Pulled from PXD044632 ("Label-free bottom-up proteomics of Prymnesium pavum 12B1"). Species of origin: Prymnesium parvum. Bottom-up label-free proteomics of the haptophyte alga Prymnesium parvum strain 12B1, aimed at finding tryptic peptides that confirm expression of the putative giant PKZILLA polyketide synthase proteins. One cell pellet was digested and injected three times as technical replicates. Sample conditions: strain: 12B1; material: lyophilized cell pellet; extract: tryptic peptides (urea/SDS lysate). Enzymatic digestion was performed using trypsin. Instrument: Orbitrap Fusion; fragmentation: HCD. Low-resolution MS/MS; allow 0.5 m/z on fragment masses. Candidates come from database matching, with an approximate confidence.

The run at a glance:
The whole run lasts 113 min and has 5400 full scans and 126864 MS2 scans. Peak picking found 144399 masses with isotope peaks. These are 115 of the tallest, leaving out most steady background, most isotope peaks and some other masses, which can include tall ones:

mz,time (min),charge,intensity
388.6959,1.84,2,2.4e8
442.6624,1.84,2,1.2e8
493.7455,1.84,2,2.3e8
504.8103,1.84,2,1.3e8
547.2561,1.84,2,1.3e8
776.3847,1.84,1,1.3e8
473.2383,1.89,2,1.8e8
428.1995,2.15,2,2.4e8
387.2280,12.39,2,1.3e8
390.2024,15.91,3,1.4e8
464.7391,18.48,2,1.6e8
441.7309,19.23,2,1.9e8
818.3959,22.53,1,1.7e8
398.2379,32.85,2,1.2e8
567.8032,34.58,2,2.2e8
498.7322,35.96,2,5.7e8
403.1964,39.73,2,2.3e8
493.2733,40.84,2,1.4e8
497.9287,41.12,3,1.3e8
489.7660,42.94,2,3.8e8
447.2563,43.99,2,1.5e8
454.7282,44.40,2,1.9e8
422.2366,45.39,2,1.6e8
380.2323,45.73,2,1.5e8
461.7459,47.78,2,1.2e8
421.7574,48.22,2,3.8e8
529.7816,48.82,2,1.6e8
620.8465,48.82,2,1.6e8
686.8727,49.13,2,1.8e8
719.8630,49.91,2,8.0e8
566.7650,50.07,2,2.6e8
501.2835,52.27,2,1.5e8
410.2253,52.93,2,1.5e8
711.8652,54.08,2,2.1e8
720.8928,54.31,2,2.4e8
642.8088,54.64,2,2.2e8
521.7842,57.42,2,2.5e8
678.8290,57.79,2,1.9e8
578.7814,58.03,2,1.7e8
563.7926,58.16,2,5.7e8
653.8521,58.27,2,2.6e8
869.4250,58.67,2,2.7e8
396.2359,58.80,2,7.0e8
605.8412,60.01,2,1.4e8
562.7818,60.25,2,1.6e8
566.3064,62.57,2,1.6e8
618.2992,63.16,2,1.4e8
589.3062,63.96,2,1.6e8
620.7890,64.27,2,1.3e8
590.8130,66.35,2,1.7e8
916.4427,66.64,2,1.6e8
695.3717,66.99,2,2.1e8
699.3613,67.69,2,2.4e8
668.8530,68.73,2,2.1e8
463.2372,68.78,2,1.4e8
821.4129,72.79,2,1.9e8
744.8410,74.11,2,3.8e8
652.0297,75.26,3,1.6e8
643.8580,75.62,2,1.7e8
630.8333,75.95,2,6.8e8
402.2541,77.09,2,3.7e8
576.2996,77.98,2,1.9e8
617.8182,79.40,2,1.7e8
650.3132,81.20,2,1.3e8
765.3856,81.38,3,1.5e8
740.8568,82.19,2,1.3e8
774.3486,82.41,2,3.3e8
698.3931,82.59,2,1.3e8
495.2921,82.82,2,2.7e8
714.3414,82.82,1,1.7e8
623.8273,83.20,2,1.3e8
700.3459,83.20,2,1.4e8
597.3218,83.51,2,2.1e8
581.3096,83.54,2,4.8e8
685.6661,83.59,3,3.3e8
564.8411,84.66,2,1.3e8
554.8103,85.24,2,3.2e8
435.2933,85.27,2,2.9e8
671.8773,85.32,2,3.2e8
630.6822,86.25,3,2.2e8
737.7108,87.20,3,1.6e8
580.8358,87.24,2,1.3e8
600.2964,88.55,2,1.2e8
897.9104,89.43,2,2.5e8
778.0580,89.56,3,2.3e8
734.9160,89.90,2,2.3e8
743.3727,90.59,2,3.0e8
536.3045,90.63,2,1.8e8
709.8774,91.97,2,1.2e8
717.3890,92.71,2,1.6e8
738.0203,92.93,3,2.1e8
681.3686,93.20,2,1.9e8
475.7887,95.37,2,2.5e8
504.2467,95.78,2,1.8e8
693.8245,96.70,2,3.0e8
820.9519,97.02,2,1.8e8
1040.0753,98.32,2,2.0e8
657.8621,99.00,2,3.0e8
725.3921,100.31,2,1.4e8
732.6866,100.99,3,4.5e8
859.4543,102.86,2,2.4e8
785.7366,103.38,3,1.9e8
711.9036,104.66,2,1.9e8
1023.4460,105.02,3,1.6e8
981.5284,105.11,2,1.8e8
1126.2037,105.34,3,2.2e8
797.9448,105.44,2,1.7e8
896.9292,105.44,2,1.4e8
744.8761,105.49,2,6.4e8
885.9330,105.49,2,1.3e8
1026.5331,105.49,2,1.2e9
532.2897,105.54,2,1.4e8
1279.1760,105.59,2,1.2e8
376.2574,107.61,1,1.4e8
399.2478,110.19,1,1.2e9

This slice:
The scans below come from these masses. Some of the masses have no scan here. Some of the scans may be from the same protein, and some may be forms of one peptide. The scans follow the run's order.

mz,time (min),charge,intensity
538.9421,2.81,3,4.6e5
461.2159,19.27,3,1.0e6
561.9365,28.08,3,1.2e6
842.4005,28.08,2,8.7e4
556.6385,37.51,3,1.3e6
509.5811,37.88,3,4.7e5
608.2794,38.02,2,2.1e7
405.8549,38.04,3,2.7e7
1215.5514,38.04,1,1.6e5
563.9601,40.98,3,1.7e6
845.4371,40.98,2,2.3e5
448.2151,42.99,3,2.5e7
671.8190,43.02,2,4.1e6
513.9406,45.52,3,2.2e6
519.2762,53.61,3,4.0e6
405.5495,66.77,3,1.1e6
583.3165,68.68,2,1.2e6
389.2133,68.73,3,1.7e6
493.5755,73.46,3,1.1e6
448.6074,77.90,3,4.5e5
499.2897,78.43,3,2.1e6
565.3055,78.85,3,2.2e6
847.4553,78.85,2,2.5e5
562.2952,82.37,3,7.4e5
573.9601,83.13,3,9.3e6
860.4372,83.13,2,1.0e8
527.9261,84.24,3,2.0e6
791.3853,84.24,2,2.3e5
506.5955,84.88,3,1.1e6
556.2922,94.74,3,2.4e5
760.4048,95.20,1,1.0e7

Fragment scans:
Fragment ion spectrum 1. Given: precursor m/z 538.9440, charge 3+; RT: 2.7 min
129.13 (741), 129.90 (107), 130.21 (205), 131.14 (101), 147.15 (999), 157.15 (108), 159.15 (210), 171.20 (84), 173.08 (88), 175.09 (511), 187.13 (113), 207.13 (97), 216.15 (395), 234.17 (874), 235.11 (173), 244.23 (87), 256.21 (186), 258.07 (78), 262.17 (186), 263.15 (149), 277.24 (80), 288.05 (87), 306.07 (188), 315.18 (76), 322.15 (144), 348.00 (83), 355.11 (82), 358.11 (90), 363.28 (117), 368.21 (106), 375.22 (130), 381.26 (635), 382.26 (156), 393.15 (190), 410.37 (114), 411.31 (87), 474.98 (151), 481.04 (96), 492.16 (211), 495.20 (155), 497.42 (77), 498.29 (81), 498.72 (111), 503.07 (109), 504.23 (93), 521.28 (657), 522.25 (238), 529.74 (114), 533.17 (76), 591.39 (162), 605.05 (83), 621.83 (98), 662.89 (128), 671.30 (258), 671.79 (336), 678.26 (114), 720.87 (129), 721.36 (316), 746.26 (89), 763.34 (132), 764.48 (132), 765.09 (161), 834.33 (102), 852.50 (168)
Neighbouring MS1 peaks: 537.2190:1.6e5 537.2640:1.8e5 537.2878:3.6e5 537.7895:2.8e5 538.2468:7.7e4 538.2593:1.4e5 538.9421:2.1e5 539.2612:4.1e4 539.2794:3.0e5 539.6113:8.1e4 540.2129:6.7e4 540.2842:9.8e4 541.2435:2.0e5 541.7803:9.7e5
Candidate sequences:
  SSVVRPHSSSVGNSSK (almost certain, 99%)
Source protein: Formin-like protein (AB1Y20_001360, A0AB34KBH9)
Fragment matches:
- 129.13: y1-H2O
- 147.15: y1
- 157.15: b2-H2O
- 175.09: b2
- 234.17: y2
- 492.16: y5
- 495.20: y10++
- 533.17: prec-H2O+++
- 591.39: y6
- 621.83: y12++
- 671.79: y13++
- 678.26: y7
- 721.36: y14++
- 763.34: b7
- 852.50: y9

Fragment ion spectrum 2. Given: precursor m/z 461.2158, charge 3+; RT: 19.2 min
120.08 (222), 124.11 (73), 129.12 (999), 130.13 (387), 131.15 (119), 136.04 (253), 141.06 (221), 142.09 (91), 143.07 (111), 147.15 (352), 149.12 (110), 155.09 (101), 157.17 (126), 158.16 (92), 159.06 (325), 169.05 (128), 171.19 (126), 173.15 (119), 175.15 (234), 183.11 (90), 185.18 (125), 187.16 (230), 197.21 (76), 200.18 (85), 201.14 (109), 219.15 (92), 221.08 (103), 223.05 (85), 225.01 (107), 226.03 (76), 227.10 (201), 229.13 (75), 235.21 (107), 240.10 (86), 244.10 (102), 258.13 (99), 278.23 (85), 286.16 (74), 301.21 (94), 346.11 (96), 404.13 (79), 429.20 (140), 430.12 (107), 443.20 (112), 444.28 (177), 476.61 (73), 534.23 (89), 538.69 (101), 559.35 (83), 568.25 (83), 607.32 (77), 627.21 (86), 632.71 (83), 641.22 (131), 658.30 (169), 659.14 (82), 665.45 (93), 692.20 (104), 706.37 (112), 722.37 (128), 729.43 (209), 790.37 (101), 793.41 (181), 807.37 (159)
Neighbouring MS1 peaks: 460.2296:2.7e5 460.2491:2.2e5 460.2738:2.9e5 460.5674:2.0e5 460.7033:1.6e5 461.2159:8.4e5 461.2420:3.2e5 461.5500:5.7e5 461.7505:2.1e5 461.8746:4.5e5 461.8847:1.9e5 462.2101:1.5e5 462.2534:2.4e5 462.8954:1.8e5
Candidate sequences:
  GEKDERPEYMK (almost certain, 99%)
Source protein: Acyl-[acyl-carrier-protein] desaturase (AB1Y20_017947, A0AB34JQP6)
Fragment matches:
- 129.12: y1-H2O
- 136.04: imm(Y)
- 147.15: y1
- 159.06: a2
- 169.05: b2-H2O
- 187.16: b2
- 278.23: y2
- 476.61: y7++
- 534.23: y8++
- 559.35: b5

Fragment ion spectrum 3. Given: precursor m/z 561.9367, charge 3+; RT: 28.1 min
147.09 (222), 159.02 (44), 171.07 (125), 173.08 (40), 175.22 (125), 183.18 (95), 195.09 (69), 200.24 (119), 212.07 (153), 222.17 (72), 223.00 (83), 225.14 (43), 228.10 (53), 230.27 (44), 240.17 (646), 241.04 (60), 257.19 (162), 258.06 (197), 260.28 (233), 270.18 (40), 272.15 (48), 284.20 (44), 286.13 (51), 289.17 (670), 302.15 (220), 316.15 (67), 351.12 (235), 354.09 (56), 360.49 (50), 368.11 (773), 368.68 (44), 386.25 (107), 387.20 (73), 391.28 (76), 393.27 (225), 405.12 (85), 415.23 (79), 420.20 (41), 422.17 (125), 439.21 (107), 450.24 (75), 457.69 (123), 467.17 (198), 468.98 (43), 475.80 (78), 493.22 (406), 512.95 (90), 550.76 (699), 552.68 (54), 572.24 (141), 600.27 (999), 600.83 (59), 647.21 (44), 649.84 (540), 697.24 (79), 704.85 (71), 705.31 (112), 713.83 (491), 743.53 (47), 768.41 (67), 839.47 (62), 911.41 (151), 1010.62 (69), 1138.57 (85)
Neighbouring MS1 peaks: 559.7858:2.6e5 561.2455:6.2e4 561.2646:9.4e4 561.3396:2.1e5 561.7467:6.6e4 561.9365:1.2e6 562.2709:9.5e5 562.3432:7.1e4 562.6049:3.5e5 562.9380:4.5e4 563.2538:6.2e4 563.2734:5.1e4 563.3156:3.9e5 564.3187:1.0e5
Candidate sequences:
  EQQVVDAEGRPADGGR (almost certain, 99%)
Source protein: Non-specific serine/threonine protein kinase (AB1Y20_000775, A0AB34K5W0)
Fragment matches:
- 175.22: y1
- 240.17: b2-H2O
- 258.06: b2
- 272.15: y3-NH3
- 289.17: y3
- 386.25: b3
- 393.27: y8++
- 450.24: b8++
- 457.69: y9++
- 467.17: b4-H2O
- 493.22: y10++
- 550.76: y11++
- 572.24: y6
- 600.27: y12++
- 649.84: y13++
- 704.85: y14-H2O++
- 713.83: y14++

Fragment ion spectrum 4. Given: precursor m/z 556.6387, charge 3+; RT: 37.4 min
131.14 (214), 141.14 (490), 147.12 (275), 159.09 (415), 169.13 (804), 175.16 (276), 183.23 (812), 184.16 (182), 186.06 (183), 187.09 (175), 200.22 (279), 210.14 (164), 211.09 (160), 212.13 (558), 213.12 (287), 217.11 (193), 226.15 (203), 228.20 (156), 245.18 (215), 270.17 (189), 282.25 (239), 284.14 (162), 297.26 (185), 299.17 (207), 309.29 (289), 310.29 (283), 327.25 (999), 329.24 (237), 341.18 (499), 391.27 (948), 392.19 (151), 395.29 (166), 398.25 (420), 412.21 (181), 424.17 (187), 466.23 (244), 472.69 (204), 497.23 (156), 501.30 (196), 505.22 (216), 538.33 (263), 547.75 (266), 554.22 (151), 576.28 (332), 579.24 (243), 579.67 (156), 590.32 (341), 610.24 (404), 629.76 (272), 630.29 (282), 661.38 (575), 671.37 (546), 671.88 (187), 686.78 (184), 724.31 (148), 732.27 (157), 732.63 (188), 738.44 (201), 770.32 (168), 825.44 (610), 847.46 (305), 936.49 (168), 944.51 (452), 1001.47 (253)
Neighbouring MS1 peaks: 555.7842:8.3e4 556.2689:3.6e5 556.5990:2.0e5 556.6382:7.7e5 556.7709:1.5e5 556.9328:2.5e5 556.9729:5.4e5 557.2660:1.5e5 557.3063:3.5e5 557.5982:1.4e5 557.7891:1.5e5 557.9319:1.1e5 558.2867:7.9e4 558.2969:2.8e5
Candidate sequences:
  KVVPNEGPDAAAKPFK (almost certain, 99%)
Source protein: Acetyltransferase component of pyruvate dehydrogenase complex (AB1Y20_005809, A0AB34J0U7)
Fragment matches:
- 147.12: y1
- 200.22: a2
- 210.14: b2-H2O
- 228.20: b2
- 299.17: a3
- 327.25: b3
- 391.27: y3
- 392.19: y3 isotope
- 424.17: y8++ or b4
- 472.69: y9++
- 501.30: y10++ or y4-H2O
- 538.33: b5
- 590.32: y5
- 630.29: b13-H2O++
- 661.38: y6
- 671.37: y13++
- 724.31: b7
- 770.32: y15++
- 847.46: y8
- 936.49: b9
- 944.51: y9
- 1001.47: y10

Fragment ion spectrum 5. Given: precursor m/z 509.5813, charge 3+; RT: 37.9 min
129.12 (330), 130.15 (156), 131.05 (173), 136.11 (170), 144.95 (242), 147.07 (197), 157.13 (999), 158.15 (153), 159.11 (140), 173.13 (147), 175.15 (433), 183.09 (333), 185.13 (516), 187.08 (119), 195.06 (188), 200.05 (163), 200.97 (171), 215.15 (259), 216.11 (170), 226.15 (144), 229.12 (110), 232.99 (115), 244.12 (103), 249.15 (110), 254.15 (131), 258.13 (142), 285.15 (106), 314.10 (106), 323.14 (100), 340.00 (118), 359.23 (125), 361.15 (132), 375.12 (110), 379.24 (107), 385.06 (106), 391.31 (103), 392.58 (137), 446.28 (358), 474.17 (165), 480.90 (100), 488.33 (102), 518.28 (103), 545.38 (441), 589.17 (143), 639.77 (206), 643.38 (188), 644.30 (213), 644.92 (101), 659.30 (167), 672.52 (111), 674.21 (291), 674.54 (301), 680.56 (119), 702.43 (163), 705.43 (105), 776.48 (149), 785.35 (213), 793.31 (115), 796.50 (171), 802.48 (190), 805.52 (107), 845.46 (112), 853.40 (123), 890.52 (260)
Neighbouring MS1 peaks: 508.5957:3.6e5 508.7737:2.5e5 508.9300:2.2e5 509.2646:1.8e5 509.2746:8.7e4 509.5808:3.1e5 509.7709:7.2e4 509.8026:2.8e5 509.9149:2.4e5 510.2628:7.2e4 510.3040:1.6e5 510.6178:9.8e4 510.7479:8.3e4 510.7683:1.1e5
Candidate sequences:
  ALEAAM(ox)AGHNADALR (almost certain, 99%)
Source protein: Uncharacterized protein (AB1Y20_002799, A0AB34JA02)
Fragment matches:
- 157.13: a2 or y1-H2O
- 175.15: y1
- 185.13: b2
- 314.10: b3
- 359.23: y3
- 474.17: y4
- 545.38: y5
- 659.30: y6
- 674.54: b7
- 796.50: y7
- 853.40: y8

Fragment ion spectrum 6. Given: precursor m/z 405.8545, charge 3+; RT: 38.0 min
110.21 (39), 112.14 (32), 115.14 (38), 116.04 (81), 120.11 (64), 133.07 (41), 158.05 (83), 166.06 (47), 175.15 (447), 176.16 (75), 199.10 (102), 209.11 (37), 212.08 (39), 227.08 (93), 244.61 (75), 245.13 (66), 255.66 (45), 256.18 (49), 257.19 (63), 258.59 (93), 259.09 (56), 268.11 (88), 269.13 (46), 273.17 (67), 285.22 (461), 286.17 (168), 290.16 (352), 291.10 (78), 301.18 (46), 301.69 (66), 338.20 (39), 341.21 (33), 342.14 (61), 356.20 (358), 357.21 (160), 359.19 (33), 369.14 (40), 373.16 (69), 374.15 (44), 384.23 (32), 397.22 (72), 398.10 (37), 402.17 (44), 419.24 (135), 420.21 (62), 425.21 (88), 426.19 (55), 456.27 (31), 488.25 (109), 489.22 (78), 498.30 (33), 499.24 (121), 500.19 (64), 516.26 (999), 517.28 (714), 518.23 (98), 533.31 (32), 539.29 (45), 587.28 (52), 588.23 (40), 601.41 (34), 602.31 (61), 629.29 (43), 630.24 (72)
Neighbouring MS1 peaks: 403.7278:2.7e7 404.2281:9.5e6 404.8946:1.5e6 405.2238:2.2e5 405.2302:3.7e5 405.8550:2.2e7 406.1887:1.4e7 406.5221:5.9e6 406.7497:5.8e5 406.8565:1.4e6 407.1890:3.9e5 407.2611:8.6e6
Candidate sequences:
  FHAC(cam)IAPEDR (almost certain, 99%)
Source protein: Uncharacterized protein (AB1Y20_022952, A0AB34JFN5)
Fragment matches:
- 158.05: y1-NH3
- 175.15: y1
- 257.19: a2
- 258.59: b4++ or y4++
- 268.11: b2-NH3
- 285.22: b2
- 290.16: y2
- 338.20: b3-H2O
- 356.20: b3
- 419.24: y3
- 488.25: a4
- 499.24: y4-NH3 or b4-NH3
- 516.26: y4 or b4
- 587.28: y5
- 629.29: b5

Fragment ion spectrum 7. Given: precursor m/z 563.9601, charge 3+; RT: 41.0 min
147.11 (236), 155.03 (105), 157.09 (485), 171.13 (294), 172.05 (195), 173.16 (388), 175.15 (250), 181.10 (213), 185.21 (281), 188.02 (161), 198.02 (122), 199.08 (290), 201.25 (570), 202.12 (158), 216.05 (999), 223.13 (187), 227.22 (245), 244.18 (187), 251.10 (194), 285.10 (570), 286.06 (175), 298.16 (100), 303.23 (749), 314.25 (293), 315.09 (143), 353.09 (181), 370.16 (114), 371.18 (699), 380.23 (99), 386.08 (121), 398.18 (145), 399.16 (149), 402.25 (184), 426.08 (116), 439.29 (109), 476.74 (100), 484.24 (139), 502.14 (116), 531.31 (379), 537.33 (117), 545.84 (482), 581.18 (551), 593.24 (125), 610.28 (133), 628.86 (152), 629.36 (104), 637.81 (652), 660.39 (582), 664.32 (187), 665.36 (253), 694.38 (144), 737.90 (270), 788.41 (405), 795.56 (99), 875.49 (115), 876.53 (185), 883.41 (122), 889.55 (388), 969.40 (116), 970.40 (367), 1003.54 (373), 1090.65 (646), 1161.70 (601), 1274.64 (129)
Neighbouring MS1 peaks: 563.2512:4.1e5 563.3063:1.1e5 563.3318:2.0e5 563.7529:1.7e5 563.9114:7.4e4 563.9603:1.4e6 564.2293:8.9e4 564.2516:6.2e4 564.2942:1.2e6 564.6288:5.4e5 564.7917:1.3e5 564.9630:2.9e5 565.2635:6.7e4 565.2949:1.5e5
Candidate sequences:
  TNSLLASNTQEEVRK (highly likely, 95%)
Source protein: UspA domain-containing protein (AB1Y20_006659, A0AB34IYE3)
Fragment matches:
- 147.11: y1
- 198.02: b2-H2O
- 199.08: b2-NH3
- 216.05: b2
- 285.10: b3-H2O
- 303.23: y2
- 398.18: b4-H2O
- 399.16: b4-NH3
- 402.25: y3
- 502.14: y8++
- 531.31: y4
- 545.84: y9++
- 581.18: y10++
- 628.86: y11-H2O++
- 637.81: y11++
- 660.39: y5
- 694.38: y12++ or b13++
- 737.90: y13++
- 788.41: y6
- 889.55: y7
- 1003.54: y8
- 1090.65: y9
- 1161.70: y10
- 1274.64: y11

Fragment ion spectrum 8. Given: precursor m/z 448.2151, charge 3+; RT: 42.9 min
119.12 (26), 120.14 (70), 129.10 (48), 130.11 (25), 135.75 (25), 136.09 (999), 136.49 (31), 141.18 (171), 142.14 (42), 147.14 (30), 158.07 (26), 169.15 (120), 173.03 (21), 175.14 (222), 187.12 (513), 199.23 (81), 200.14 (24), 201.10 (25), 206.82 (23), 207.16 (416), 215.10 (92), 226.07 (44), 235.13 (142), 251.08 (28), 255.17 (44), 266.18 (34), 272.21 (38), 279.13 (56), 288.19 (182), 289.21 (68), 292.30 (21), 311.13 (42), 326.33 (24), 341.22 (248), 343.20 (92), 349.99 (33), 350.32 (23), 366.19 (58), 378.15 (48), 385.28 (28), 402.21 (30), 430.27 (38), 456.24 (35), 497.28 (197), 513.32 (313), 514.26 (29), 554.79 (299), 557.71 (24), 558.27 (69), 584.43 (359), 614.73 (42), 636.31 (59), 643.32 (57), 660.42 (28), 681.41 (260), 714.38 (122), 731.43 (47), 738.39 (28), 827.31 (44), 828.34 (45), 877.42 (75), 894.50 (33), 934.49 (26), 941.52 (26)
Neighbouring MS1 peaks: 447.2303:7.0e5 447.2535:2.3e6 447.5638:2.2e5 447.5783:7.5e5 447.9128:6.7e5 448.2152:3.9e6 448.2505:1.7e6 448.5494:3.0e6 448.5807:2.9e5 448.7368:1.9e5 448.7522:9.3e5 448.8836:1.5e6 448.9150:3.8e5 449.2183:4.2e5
Candidate sequences:
  AYDVYAEEARR (almost certain, 99%)
Source protein: Uncharacterized protein (AB1Y20_022952, A0AB34JFN5)
Fragment matches:
- 136.09: imm(Y)
- 175.14: y1
- 207.16: a2
- 235.13: b2
- 349.99: b3
- 366.19: y6++
- 402.21: y3
- 497.28: y8++
- 513.32: y4-H2O
- 554.79: y9++
- 584.43: b10++
- 636.31: y10++
- 660.42: y5
- 714.38: y6-NH3
- 731.43: y6
- 894.50: y7
- 941.52: b8

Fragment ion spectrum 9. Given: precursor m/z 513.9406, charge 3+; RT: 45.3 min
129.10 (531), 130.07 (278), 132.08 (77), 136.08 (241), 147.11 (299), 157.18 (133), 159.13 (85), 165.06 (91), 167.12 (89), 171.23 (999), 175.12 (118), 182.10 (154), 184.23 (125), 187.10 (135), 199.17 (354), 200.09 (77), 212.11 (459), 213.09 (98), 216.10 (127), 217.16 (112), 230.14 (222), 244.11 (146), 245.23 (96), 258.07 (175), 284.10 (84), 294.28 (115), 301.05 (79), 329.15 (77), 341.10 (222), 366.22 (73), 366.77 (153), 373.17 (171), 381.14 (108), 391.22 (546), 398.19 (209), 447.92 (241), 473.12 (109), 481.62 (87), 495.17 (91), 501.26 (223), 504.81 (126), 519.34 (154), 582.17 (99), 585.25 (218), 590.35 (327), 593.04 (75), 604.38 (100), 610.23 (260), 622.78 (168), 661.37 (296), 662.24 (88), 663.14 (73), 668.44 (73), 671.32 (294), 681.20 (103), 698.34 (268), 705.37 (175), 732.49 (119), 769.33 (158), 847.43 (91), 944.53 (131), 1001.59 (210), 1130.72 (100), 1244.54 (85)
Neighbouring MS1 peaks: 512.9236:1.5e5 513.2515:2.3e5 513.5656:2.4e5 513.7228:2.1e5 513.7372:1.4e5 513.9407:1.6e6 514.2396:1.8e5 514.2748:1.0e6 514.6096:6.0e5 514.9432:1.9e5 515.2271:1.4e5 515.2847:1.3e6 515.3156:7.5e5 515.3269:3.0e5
Compared with scan 4, this peptide measures about 128.09 Da lighter. The peaks in common include that scan's y1, y3, y5, y6, y8, y9, y10 and y13++. Moved by the same mass: scan 4's b3 to 199.17 (b2 here).
Candidate sequences:
  VVPNEGPDAAAKPFK (almost certain, 99%)
Source protein: Acetyltransferase component of pyruvate dehydrogenase complex (AB1Y20_005809, A0AB34J0U7)
Fragment matches:
- 129.10: y1-H2O
- 147.11: y1
- 171.23: a2
- 199.17: b2
- 294.28: y2
- 366.77: y7++
- 373.17: y3-H2O
- 391.22: y3
- 447.92: y13+++
- 501.26: y10++ or y4-H2O
- 519.34: y4
- 590.35: y5
- 622.78: y12++
- 661.37: y6
- 662.24: y6 isotope
- 671.32: y13++
- 732.49: y7
- 847.43: y8
- 944.53: y9
- 1001.59: y10
- 1130.72: y11
- 1244.54: y12

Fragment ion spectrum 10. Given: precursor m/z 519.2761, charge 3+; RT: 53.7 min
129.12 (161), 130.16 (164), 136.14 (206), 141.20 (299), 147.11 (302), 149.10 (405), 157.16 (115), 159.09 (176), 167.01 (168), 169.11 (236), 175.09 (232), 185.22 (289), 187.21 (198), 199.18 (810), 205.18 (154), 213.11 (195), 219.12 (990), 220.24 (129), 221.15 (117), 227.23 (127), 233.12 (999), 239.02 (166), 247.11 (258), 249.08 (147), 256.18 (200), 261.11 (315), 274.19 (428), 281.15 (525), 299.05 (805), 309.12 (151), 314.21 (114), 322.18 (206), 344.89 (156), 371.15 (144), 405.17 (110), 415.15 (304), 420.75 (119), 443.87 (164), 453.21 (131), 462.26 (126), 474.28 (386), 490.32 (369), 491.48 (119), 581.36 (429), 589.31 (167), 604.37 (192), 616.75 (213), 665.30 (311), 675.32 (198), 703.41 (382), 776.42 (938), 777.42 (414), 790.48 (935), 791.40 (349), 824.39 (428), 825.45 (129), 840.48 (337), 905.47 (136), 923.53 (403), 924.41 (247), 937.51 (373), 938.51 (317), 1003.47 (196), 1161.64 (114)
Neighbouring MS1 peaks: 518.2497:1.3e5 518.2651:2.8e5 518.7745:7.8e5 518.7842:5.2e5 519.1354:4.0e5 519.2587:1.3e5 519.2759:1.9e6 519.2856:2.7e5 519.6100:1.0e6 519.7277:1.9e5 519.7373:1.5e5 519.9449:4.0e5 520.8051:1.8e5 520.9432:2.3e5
Candidate sequences:
  IIPASAYHNVSEVR (almost certain, 99%)
Source protein: Band 7 domain-containing protein (AB1Y20_005314, A0AB34J5H4)
Fragment matches:
- 136.14: imm(Y)
- 157.16: y1-H2O
- 175.09: y1
- 199.18: a2
- 227.23: b2
- 256.18: y2-H2O
- 274.19: y2
- 281.15: y7+++
- 420.75: y7++
- 490.32: y4
- 491.48: y4 isotope
- 581.36: y10++
- 589.31: y5
- 616.75: y11++
- 665.30: y12++
- 703.41: y6
- 840.48: y7
- 1003.47: y8
- 1161.64: y10

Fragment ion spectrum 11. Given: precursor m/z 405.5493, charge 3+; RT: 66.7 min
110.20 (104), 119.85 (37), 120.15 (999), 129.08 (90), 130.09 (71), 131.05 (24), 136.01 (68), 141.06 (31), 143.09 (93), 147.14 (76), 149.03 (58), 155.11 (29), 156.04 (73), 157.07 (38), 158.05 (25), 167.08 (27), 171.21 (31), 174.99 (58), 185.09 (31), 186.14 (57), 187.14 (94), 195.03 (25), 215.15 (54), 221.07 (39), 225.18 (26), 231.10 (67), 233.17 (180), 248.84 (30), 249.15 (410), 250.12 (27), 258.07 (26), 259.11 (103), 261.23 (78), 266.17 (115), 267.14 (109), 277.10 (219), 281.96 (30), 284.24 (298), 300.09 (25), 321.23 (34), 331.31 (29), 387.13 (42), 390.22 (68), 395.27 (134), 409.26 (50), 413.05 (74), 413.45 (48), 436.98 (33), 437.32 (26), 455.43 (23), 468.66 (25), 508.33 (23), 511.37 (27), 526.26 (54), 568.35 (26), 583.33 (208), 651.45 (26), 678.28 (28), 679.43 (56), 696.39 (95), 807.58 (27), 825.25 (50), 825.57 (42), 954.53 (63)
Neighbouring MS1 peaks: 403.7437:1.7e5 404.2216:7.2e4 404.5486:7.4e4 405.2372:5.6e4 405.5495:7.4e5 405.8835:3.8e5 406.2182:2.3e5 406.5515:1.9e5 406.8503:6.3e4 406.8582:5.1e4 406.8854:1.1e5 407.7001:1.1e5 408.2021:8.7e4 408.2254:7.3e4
Candidate sequences:
  IFEELGIEHK (almost certain, 99%)
Source protein: Uncharacterized protein (AB1Y20_004056, A0AB34J8V3)
Fragment matches:
- 110.20: imm(H)
- 120.15: imm(F)
- 129.08: y1-H2O
- 143.09: y2++
- 147.14: y1
- 233.17: a2 or y6+++
- 261.23: b2
- 266.17: y2-H2O
- 284.24: y2
- 390.22: b3
- 395.27: y3-H2O
- 508.33: y4-H2O
- 583.33: y5
- 696.39: y6
- 825.57: y7
- 954.53: y8

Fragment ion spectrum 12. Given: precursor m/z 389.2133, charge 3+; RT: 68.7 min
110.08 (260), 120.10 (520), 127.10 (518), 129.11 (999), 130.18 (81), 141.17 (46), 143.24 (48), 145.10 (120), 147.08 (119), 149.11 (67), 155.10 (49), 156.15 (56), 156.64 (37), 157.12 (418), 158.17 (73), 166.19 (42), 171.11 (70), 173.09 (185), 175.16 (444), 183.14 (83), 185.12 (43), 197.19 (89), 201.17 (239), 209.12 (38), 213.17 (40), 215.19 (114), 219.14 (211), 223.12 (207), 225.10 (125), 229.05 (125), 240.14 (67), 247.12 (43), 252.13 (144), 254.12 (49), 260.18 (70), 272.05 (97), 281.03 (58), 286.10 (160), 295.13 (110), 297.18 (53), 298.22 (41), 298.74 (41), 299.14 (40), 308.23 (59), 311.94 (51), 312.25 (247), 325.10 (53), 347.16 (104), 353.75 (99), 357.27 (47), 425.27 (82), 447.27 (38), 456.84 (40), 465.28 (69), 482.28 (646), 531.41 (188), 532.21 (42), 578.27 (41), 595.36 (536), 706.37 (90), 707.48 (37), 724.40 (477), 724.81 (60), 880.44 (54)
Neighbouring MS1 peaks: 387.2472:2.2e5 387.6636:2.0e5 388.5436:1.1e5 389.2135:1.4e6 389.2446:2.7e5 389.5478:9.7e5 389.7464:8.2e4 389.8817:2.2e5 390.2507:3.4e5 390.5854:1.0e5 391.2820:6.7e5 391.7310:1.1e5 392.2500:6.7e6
Candidate sequences:
  GDLGVELGLHR (almost certain, 99%)
Source protein: Pyruvate kinase (AB1Y20_019140, A0AB34JQV2)
Fragment matches:
- 110.08: imm(H)
- 145.10: a2
- 155.10: b2-H2O
- 156.64: y2++
- 157.12: y1-H2O
- 173.09: b2
- 175.16: y1
- 286.10: b3
- 295.13: y2-NH3
- 312.25: y2
- 325.10: b4-H2O
- 353.75: y6-H2O++
- 425.27: y3
- 465.28: y4-NH3
- 482.28: y4
- 595.36: y5
- 706.37: y6-H2O
- 707.48: y6-H2O isotope
- 724.40: y6
- 880.44: y8

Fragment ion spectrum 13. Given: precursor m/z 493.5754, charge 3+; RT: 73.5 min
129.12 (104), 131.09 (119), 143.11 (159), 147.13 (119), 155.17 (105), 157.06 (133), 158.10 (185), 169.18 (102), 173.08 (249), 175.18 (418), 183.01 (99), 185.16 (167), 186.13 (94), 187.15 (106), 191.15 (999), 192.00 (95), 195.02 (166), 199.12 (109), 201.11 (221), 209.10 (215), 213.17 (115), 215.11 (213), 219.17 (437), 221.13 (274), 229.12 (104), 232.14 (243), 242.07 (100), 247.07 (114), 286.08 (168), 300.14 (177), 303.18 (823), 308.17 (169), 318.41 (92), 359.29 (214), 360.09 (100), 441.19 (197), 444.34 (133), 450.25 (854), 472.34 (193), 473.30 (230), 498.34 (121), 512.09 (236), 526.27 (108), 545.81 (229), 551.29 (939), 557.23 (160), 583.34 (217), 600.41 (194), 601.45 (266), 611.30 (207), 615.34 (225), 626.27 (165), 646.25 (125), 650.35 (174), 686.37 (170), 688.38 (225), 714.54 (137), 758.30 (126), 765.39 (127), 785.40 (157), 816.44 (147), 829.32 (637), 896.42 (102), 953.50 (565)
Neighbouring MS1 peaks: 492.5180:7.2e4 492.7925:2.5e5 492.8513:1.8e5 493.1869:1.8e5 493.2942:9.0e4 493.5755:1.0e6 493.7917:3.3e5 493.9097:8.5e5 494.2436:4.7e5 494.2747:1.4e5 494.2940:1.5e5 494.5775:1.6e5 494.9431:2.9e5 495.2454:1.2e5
Candidate sequences:
  AFVAHGMDVTFAGR (almost certain, 99%)
Source protein: ATP-grasp domain-containing protein (AB1Y20_018302, A0AB34JRC0)
Fragment matches:
- 158.10: y1-NH3
- 175.18: y1
- 191.15: a2
- 201.11: b2-H2O
- 215.11: y2-NH3
- 219.17: b2
- 232.14: y2
- 300.14: b3-H2O
- 303.18: y3
- 450.25: y4
- 526.27: b5
- 545.81: y10++
- 551.29: y5
- 583.34: b6
- 615.34: b12-H2O++
- 650.35: y6
- 765.39: y7
- 829.32: b8
- 896.42: y8
- 953.50: y9

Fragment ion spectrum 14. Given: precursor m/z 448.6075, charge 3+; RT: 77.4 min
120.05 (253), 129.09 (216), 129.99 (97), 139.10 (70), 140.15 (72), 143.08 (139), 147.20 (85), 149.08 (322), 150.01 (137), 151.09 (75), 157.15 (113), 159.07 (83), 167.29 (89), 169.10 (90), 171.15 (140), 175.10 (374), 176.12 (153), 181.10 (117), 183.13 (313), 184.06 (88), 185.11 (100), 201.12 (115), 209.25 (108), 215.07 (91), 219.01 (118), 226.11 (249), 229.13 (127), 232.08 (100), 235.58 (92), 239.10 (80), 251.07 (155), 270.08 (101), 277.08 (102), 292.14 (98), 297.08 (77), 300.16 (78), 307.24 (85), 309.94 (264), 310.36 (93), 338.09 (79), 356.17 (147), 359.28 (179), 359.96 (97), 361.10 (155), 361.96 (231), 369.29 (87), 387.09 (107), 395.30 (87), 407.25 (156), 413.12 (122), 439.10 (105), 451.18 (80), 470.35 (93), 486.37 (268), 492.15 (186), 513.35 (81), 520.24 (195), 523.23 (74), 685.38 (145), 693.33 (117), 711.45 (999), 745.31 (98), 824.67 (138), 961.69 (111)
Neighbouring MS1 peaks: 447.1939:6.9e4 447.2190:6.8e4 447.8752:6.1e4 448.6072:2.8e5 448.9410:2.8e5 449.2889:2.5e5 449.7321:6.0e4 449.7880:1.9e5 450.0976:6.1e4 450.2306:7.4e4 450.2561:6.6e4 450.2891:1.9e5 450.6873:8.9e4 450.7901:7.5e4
Candidate sequences:
  LPTAHLPQVLVR (almost certain, 99%)
Source protein: AMP-dependent synthetase/ligase domain-containing protein (AB1Y20_005459, A0AB34J6A4)
Fragment matches:
- 157.15: y1-H2O
- 175.10: y1
- 183.13: a2
- 356.17: y6++
- 369.29: y3-H2O
- 413.12: y7++
- 486.37: y4
- 520.24: b5
- 711.45: y6
- 824.67: y7
- 961.69: y8

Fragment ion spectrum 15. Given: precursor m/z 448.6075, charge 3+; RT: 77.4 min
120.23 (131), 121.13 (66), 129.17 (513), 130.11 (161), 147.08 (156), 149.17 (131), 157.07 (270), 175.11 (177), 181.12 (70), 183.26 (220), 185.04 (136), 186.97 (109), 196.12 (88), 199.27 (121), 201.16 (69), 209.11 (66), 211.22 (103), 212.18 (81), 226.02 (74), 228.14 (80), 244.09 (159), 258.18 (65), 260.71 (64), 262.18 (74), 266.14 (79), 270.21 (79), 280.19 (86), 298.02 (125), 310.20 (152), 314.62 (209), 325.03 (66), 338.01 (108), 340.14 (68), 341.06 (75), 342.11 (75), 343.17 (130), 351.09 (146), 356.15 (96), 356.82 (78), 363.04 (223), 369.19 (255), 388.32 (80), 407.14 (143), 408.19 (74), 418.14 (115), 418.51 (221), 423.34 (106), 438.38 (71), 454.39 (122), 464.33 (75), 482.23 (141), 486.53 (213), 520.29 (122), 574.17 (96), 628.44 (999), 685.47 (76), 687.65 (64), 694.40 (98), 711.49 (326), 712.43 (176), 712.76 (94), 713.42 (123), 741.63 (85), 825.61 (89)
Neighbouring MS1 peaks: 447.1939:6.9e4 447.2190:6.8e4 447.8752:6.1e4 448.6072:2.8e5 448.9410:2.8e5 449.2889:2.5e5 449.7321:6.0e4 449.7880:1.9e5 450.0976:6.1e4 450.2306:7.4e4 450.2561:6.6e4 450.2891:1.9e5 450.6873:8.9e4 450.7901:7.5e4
Same precursor as scan 14 and at about the same time. Shared peaks include scan 14's b5, y1, y4, y6 and y6++.
Candidate sequences:
  LPTAHLPQVLVR (highly likely, 90%)
Source protein: AMP-dependent synthetase/ligase domain-containing protein (AB1Y20_005459, A0AB34J6A4)
Fragment matches:
- 175.11: y1
- 183.26: a2
- 211.22: b2
- 260.71: b5++
- 356.15: y6++
- 486.53: y4
- 520.29: b5
- 711.49: y6
- 712.43: y6 isotope

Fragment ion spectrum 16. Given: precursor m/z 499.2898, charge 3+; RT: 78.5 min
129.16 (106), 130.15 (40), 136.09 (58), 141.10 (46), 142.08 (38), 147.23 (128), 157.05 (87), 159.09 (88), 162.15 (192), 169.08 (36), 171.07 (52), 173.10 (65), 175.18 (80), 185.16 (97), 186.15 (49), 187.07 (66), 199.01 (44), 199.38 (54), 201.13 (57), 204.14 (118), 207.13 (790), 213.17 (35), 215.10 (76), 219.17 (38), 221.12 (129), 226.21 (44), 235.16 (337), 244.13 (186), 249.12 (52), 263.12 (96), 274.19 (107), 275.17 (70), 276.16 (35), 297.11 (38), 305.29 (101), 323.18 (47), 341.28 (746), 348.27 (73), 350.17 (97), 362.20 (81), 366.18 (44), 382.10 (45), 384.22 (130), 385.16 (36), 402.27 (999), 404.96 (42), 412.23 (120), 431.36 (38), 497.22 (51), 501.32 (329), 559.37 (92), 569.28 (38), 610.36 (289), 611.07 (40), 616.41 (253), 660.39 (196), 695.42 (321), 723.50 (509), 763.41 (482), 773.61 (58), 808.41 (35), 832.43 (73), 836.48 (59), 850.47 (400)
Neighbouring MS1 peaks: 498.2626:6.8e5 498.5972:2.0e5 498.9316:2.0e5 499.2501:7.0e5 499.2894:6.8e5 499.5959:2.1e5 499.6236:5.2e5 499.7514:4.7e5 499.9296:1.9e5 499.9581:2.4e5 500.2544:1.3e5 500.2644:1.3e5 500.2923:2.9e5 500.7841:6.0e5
Candidate sequences:
  LDRPAGIITFAPPK (almost certain, 99%)
Source protein: PCI domain-containing protein (AB1Y20_006778, A0AB34J1A2)
Fragment matches:
- 129.16: y1-H2O
- 147.23: y1
- 201.13: a2
- 207.13: y4++
- 226.21: y2-H2O
- 244.13: y2
- 323.18: y3-H2O
- 341.28: y3
- 362.20: b7++
- 412.23: y4
- 559.37: y5
- 610.36: b6
- 660.39: y6
- 723.50: b7
- 773.61: y7
- 836.48: b8

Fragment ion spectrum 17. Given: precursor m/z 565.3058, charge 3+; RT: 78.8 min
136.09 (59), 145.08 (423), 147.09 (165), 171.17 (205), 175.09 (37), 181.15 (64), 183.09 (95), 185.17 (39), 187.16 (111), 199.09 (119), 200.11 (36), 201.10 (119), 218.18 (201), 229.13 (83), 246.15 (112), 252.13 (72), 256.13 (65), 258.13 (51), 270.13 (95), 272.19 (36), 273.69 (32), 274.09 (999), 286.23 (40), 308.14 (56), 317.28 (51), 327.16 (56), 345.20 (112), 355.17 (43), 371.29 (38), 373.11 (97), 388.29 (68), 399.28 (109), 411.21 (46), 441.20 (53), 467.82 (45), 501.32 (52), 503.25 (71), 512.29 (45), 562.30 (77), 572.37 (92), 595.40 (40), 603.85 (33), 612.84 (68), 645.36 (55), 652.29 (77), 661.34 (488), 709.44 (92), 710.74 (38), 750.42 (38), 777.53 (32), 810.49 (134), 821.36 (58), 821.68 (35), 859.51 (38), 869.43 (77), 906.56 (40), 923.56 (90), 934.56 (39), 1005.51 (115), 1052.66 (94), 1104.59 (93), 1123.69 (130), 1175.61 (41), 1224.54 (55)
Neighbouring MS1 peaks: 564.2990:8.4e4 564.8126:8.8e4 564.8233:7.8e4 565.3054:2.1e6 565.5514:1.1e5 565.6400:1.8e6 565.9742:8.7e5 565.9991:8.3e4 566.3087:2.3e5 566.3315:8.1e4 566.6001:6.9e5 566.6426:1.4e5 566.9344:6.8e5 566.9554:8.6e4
Candidate sequences:
  SGEVPTAELTHAIAVAK (almost certain, 99%)
Source protein: Acyl-CoA oxidase/dehydrogenase middle domain-containing protein (AB1Y20_018283, A0AB34JNF1)
Fragment matches:
- 145.08: b2
- 147.09: y1
- 187.16: b4++
- 201.10: y2-NH3
- 218.18: y2
- 246.15: a3
- 256.13: b3-H2O
- 274.09: b3
- 317.28: y3
- 345.20: a4
- 371.29: y4-NH3
- 373.11: b4
- 388.29: y4
- 501.32: y5
- 572.37: y6
- 603.85: y12-H2O++
- 612.84: y12++
- 661.34: y13++
- 709.44: y7
- 810.49: y8
- 906.56: y9-NH3
- 923.56: y9
- 1052.66: y10
- 1104.59: b11-H2O
- 1123.69: y11
- 1175.61: b12-H2O

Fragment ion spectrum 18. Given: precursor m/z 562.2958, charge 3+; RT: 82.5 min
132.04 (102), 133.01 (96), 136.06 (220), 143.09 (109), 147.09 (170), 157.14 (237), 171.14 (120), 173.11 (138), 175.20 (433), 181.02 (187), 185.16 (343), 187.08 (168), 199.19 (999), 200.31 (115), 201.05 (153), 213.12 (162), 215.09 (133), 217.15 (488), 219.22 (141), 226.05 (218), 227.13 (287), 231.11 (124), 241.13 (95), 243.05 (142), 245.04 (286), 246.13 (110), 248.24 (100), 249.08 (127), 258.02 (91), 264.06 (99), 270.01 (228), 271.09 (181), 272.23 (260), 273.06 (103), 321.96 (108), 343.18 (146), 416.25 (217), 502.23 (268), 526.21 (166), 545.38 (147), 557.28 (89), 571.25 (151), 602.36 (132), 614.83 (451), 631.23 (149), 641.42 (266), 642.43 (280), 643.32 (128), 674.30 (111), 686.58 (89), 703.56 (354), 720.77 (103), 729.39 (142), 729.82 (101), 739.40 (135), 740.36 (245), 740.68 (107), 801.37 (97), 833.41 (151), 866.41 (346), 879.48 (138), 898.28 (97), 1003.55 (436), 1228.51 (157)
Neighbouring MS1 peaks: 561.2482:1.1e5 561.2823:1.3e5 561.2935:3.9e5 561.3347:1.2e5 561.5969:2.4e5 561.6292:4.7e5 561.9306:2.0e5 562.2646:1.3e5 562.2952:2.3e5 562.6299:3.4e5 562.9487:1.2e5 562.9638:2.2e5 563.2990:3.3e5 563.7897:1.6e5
Candidate sequences:
  LLETPQHYTWGALR (almost certain, 99%)
Source protein: Non-specific serine/threonine protein kinase (AB1Y20_000775, A0AB34K5W0)
Fragment matches:
- 136.06: imm(Y)
- 157.14: y1-H2O
- 175.20: y1
- 199.19: a2
- 227.13: b2
- 416.25: y4
- 502.23: y8++
- 602.36: y5
- 614.83: y10++
- 703.56: y6
- 729.82: y12++
- 866.41: y7
- 1003.55: y8
- 1228.51: y10

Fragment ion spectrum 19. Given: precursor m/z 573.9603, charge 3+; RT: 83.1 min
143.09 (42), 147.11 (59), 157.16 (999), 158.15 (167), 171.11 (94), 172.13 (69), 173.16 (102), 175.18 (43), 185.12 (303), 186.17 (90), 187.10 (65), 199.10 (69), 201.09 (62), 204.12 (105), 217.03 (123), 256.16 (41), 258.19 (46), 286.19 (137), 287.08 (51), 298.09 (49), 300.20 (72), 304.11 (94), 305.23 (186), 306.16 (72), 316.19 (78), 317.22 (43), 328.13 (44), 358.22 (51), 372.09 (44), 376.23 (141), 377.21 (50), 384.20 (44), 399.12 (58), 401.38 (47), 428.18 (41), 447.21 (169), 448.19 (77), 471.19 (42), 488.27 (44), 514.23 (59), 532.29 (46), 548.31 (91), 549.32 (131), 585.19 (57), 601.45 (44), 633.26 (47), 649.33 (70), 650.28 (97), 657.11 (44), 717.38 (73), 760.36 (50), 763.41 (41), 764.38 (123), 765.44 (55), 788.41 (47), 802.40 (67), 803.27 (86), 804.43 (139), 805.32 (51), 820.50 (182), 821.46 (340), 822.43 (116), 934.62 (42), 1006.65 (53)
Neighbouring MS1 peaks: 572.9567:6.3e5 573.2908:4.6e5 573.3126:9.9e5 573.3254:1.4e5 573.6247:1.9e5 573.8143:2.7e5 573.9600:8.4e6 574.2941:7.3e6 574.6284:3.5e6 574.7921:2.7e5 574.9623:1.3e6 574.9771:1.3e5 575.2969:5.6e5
Candidate sequences:
  AITDSLDALGNTTAATGK (almost certain, 99%)
Source protein: H(+)-exporting diphosphatase (AB1Y20_003728, A0AB34J831)
Fragment matches:
- 147.11: y1
- 157.16: a2
- 185.12: b2
- 204.12: y2
- 258.19: a3
- 286.19: b3
- 305.23: y3
- 358.22: y4-H2O
- 376.23: y4
- 377.21: y4 isotope
- 447.21: y5
- 488.27: b5
- 548.31: y6
- 601.45: b6
- 649.33: y7
- 763.41: y8
- 802.40: y9-H2O
- 820.50: y9

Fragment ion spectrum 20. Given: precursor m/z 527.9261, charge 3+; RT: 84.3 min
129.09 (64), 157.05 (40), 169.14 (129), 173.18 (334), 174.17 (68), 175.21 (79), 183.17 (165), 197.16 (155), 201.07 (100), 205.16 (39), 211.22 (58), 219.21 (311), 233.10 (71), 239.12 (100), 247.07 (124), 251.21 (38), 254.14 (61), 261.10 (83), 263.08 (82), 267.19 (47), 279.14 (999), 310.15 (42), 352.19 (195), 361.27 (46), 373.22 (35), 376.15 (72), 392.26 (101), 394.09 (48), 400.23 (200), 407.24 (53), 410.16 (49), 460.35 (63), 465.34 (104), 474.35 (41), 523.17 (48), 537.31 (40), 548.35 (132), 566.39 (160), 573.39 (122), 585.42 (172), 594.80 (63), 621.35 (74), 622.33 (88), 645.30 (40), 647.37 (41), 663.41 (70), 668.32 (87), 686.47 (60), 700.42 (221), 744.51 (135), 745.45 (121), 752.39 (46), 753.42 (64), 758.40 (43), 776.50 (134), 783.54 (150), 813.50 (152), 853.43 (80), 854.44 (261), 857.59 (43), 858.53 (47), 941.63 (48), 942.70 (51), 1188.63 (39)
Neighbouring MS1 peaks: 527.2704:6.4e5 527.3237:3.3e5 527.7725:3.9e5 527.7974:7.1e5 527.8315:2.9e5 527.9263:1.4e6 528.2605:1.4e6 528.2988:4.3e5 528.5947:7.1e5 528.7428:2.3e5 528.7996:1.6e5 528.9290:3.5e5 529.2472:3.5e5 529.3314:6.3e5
Candidate sequences:
  VFFDMEIDGKPAGR (almost certain, 99%)
Source protein: Peptidyl-prolyl cis-trans isomerase (AB1Y20_005971, A0AB34J0D2)
Fragment matches:
- 157.05: y1-H2O
- 175.21: y1
- 219.21: a2
- 247.07: b2
- 400.23: y4
- 407.24: y8++
- 537.31: y10++
- 585.42: y6
- 594.80: y11++
- 622.33: b5-H2O
- 668.32: y12++
- 700.42: y7
- 813.50: y8
- 1188.63: y11

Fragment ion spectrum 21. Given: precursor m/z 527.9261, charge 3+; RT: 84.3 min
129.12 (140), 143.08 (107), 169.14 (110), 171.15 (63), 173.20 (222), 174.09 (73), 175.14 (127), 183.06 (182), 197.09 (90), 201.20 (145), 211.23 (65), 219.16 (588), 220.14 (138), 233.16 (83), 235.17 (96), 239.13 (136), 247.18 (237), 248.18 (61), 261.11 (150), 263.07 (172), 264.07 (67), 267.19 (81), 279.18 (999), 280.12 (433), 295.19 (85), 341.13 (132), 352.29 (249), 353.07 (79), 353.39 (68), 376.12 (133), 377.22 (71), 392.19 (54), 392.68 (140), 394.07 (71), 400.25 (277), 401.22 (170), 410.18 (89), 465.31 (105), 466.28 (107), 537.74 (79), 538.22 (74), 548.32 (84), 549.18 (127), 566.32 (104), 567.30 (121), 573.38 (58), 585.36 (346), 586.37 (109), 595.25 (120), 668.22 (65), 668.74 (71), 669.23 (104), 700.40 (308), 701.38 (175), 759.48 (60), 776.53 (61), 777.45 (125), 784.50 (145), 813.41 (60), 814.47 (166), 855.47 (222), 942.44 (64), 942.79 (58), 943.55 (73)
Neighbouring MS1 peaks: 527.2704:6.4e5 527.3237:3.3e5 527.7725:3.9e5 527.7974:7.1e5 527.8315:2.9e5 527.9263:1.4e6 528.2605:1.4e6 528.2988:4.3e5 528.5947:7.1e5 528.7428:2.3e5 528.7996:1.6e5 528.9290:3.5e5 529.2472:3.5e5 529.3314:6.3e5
The same precursor as scan 20 and at about the same time. Shared peaks include scan 20's b2, y1, y4, y6, y7, y8 and y12++.
Candidate sequences:
  VFFDMEIDGKPAGR (almost certain, 99%)
Source protein: Peptidyl-prolyl cis-trans isomerase (AB1Y20_005971, A0AB34J0D2)
Fragment matches:
- 175.14: y1
- 219.16: a2
- 247.18: b2
- 400.25: y4
- 585.36: y6
- 586.37: y6 isotope
- 668.22: y12++
- 700.40: y7
- 701.38: y7 isotope
- 813.41: y8
- 942.44: y9

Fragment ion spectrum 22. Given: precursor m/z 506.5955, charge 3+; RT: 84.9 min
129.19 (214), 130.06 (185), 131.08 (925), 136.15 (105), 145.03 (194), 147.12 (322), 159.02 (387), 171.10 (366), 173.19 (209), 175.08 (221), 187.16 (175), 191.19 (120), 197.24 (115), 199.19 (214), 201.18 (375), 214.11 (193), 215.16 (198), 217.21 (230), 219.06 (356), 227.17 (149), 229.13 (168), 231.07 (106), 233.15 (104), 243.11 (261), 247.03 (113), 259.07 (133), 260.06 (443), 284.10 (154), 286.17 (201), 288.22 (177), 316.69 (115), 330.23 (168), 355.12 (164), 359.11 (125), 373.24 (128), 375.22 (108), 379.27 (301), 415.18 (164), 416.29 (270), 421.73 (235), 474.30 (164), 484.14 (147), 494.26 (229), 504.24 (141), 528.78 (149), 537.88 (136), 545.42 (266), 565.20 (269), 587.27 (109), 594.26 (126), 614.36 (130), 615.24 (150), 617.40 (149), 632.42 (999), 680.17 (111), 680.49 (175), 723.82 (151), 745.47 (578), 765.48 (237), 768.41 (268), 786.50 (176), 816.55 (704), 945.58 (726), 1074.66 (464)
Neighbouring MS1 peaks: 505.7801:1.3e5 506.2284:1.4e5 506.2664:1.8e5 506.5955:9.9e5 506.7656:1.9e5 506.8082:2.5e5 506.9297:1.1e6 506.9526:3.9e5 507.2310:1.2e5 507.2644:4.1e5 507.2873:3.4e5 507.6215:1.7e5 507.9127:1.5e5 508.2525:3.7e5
Candidate sequences:
  ASGDLEEAISELRK (almost certain, 99%)
Source protein: Elongation factor Ts, mitochondrial (AB1Y20_003886, A0AB34J8J9)
Fragment matches:
- 129.19: y1-H2O
- 131.08: a2
- 147.12: y1
- 159.02: b2
- 316.69: y5++
- 373.24: y6++
- 416.29: y3 or a5
- 537.88: y9++
- 545.42: y4
- 594.26: y10++
- 614.36: y5-H2O
- 632.42: y5
- 680.49: y12++
- 723.82: y13++
- 745.47: y6
- 816.55: y7
- 945.58: y8
- 1074.66: y9

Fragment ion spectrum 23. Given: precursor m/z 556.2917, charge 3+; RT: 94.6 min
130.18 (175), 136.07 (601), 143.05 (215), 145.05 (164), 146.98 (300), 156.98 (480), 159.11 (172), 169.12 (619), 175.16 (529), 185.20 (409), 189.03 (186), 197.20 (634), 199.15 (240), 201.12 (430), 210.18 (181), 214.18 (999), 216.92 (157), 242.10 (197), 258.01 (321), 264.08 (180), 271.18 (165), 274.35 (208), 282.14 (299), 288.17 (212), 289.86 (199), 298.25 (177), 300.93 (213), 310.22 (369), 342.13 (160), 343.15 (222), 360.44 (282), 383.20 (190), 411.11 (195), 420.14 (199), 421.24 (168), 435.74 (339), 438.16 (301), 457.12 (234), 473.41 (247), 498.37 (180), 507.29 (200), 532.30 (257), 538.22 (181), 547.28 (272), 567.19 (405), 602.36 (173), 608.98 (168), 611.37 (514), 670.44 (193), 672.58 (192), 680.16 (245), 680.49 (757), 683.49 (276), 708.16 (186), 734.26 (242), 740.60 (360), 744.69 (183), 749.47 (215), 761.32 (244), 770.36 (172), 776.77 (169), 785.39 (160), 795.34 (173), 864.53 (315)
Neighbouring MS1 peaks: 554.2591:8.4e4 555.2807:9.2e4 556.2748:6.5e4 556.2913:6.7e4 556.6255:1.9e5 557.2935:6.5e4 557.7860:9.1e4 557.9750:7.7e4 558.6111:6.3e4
Candidate sequences:
  QIPVYSDAILEQYK (almost certain, 99%)
Source protein: Uncharacterized protein (AB1Y20_002799, A0AB34JA02)
Fragment matches:
- 136.07: imm(Y)
- 146.98: y1
- 214.18: a2
- 242.10: b2
- 310.22: y2
- 420.14: y3-H2O or b4-H2O
- 438.16: y3 or b4
- 567.19: y4
- 680.49: y5
- 864.53: y7

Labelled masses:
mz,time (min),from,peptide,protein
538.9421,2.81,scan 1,SSVVRPHSSSVGNSSK,Formin-like protein (A0AB34KBH9)
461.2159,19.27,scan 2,GEKDERPEYMK,Acyl-[acyl-carrier-protein] desaturase (A0AB34JQP6)
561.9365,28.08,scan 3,EQQVVDAEGRPADGGR,Non-specific serine/threonine protein kinase (A0AB34K5W0)
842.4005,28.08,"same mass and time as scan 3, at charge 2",EQQVVDAEGRPADGGR,Non-specific serine/threonine protein kinase (A0AB34K5W0)
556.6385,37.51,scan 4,KVVPNEGPDAAAKPFK,Acetyltransferase component of pyruvate dehydrogenase complex (A0AB34J0U7)
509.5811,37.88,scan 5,ALEAAM(ox)AGHNADALR,Uncharacterized protein (A0AB34JA02)
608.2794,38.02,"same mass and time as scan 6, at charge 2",FHAC(cam)IAPEDR,Uncharacterized protein (A0AB34JFN5)
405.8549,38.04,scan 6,FHAC(cam)IAPEDR,Uncharacterized protein (A0AB34JFN5)
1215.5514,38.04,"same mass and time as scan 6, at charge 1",FHAC(cam)IAPEDR,Uncharacterized protein (A0AB34JFN5)
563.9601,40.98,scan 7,TNSLLASNTQEEVRK,UspA domain-containing protein (A0AB34IYE3)
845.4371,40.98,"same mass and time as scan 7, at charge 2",TNSLLASNTQEEVRK,UspA domain-containing protein (A0AB34IYE3)
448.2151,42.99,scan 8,AYDVYAEEARR,Uncharacterized protein (A0AB34JFN5)
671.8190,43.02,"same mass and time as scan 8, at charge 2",AYDVYAEEARR,Uncharacterized protein (A0AB34JFN5)
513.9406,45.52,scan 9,VVPNEGPDAAAKPFK,Acetyltransferase component of pyruvate dehydrogenase complex (A0AB34J0U7)
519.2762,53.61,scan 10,IIPASAYHNVSEVR,Band 7 domain-containing protein (A0AB34J5H4)
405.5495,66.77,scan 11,IFEELGIEHK,Uncharacterized protein (A0AB34J8V3)
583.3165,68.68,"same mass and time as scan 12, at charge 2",GDLGVELGLHR,Pyruvate kinase (A0AB34JQV2)
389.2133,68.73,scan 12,GDLGVELGLHR,Pyruvate kinase (A0AB34JQV2)
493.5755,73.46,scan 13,AFVAHGMDVTFAGR,ATP-grasp domain-containing protein (A0AB34JRC0)
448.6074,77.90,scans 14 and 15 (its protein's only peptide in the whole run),LPTAHLPQVLVR,AMP-dependent synthetase/ligase domain-containing protein (A0AB34J6A4) (rests on one peptide)
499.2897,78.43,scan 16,LDRPAGIITFAPPK,PCI domain-containing protein (A0AB34J1A2)
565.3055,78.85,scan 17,SGEVPTAELTHAIAVAK,Acyl-CoA oxidase/dehydrogenase middle domain-containing protein (A0AB34JNF1)
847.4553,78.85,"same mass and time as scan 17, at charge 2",SGEVPTAELTHAIAVAK,Acyl-CoA oxidase/dehydrogenase middle domain-containing protein (A0AB34JNF1)
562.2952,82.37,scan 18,LLETPQHYTWGALR,Non-specific serine/threonine protein kinase (A0AB34K5W0)
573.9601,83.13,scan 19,AITDSLDALGNTTAATGK,H(+)-exporting diphosphatase (A0AB34J831)
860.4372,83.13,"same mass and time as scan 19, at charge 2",AITDSLDALGNTTAATGK,H(+)-exporting diphosphatase (A0AB34J831)
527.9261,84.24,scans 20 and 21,VFFDMEIDGKPAGR,Peptidyl-prolyl cis-trans isomerase (A0AB34J0D2)
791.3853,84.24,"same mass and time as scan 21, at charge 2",VFFDMEIDGKPAGR,Peptidyl-prolyl cis-trans isomerase (A0AB34J0D2)
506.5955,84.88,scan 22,ASGDLEEAISELRK,"Elongation factor Ts, mitochondrial (A0AB34J8J9)"
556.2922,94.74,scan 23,QIPVYSDAILEQYK,Uncharacterized protein (A0AB34JA02)
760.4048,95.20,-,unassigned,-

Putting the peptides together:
- Scans 3 and 18: 2 peptides of Non-specific serine/threonine protein kinase (AB1Y20_000775, A0AB34K5W0). These scans cover residues 353-366 and 1669-1684 of its 1945 residues.
- Scans 4 and 9: 2 peptides of Acetyltransferase component of pyruvate dehydrogenase complex (AB1Y20_005809, A0AB34J0U7). These scans cover residues 433-448 of its 488 residues.
- Scans 5 and 23: 2 peptides of Uncharacterized protein (AB1Y20_002799, A0AB34JA02). These scans cover residues 72-85 and 815-829 of its 1355 residues.
- Scans 6 and 8: 2 peptides of Uncharacterized protein (AB1Y20_022952, A0AB34JFN5). These scans cover residues 394-403 and 607-617 of its 709 residues.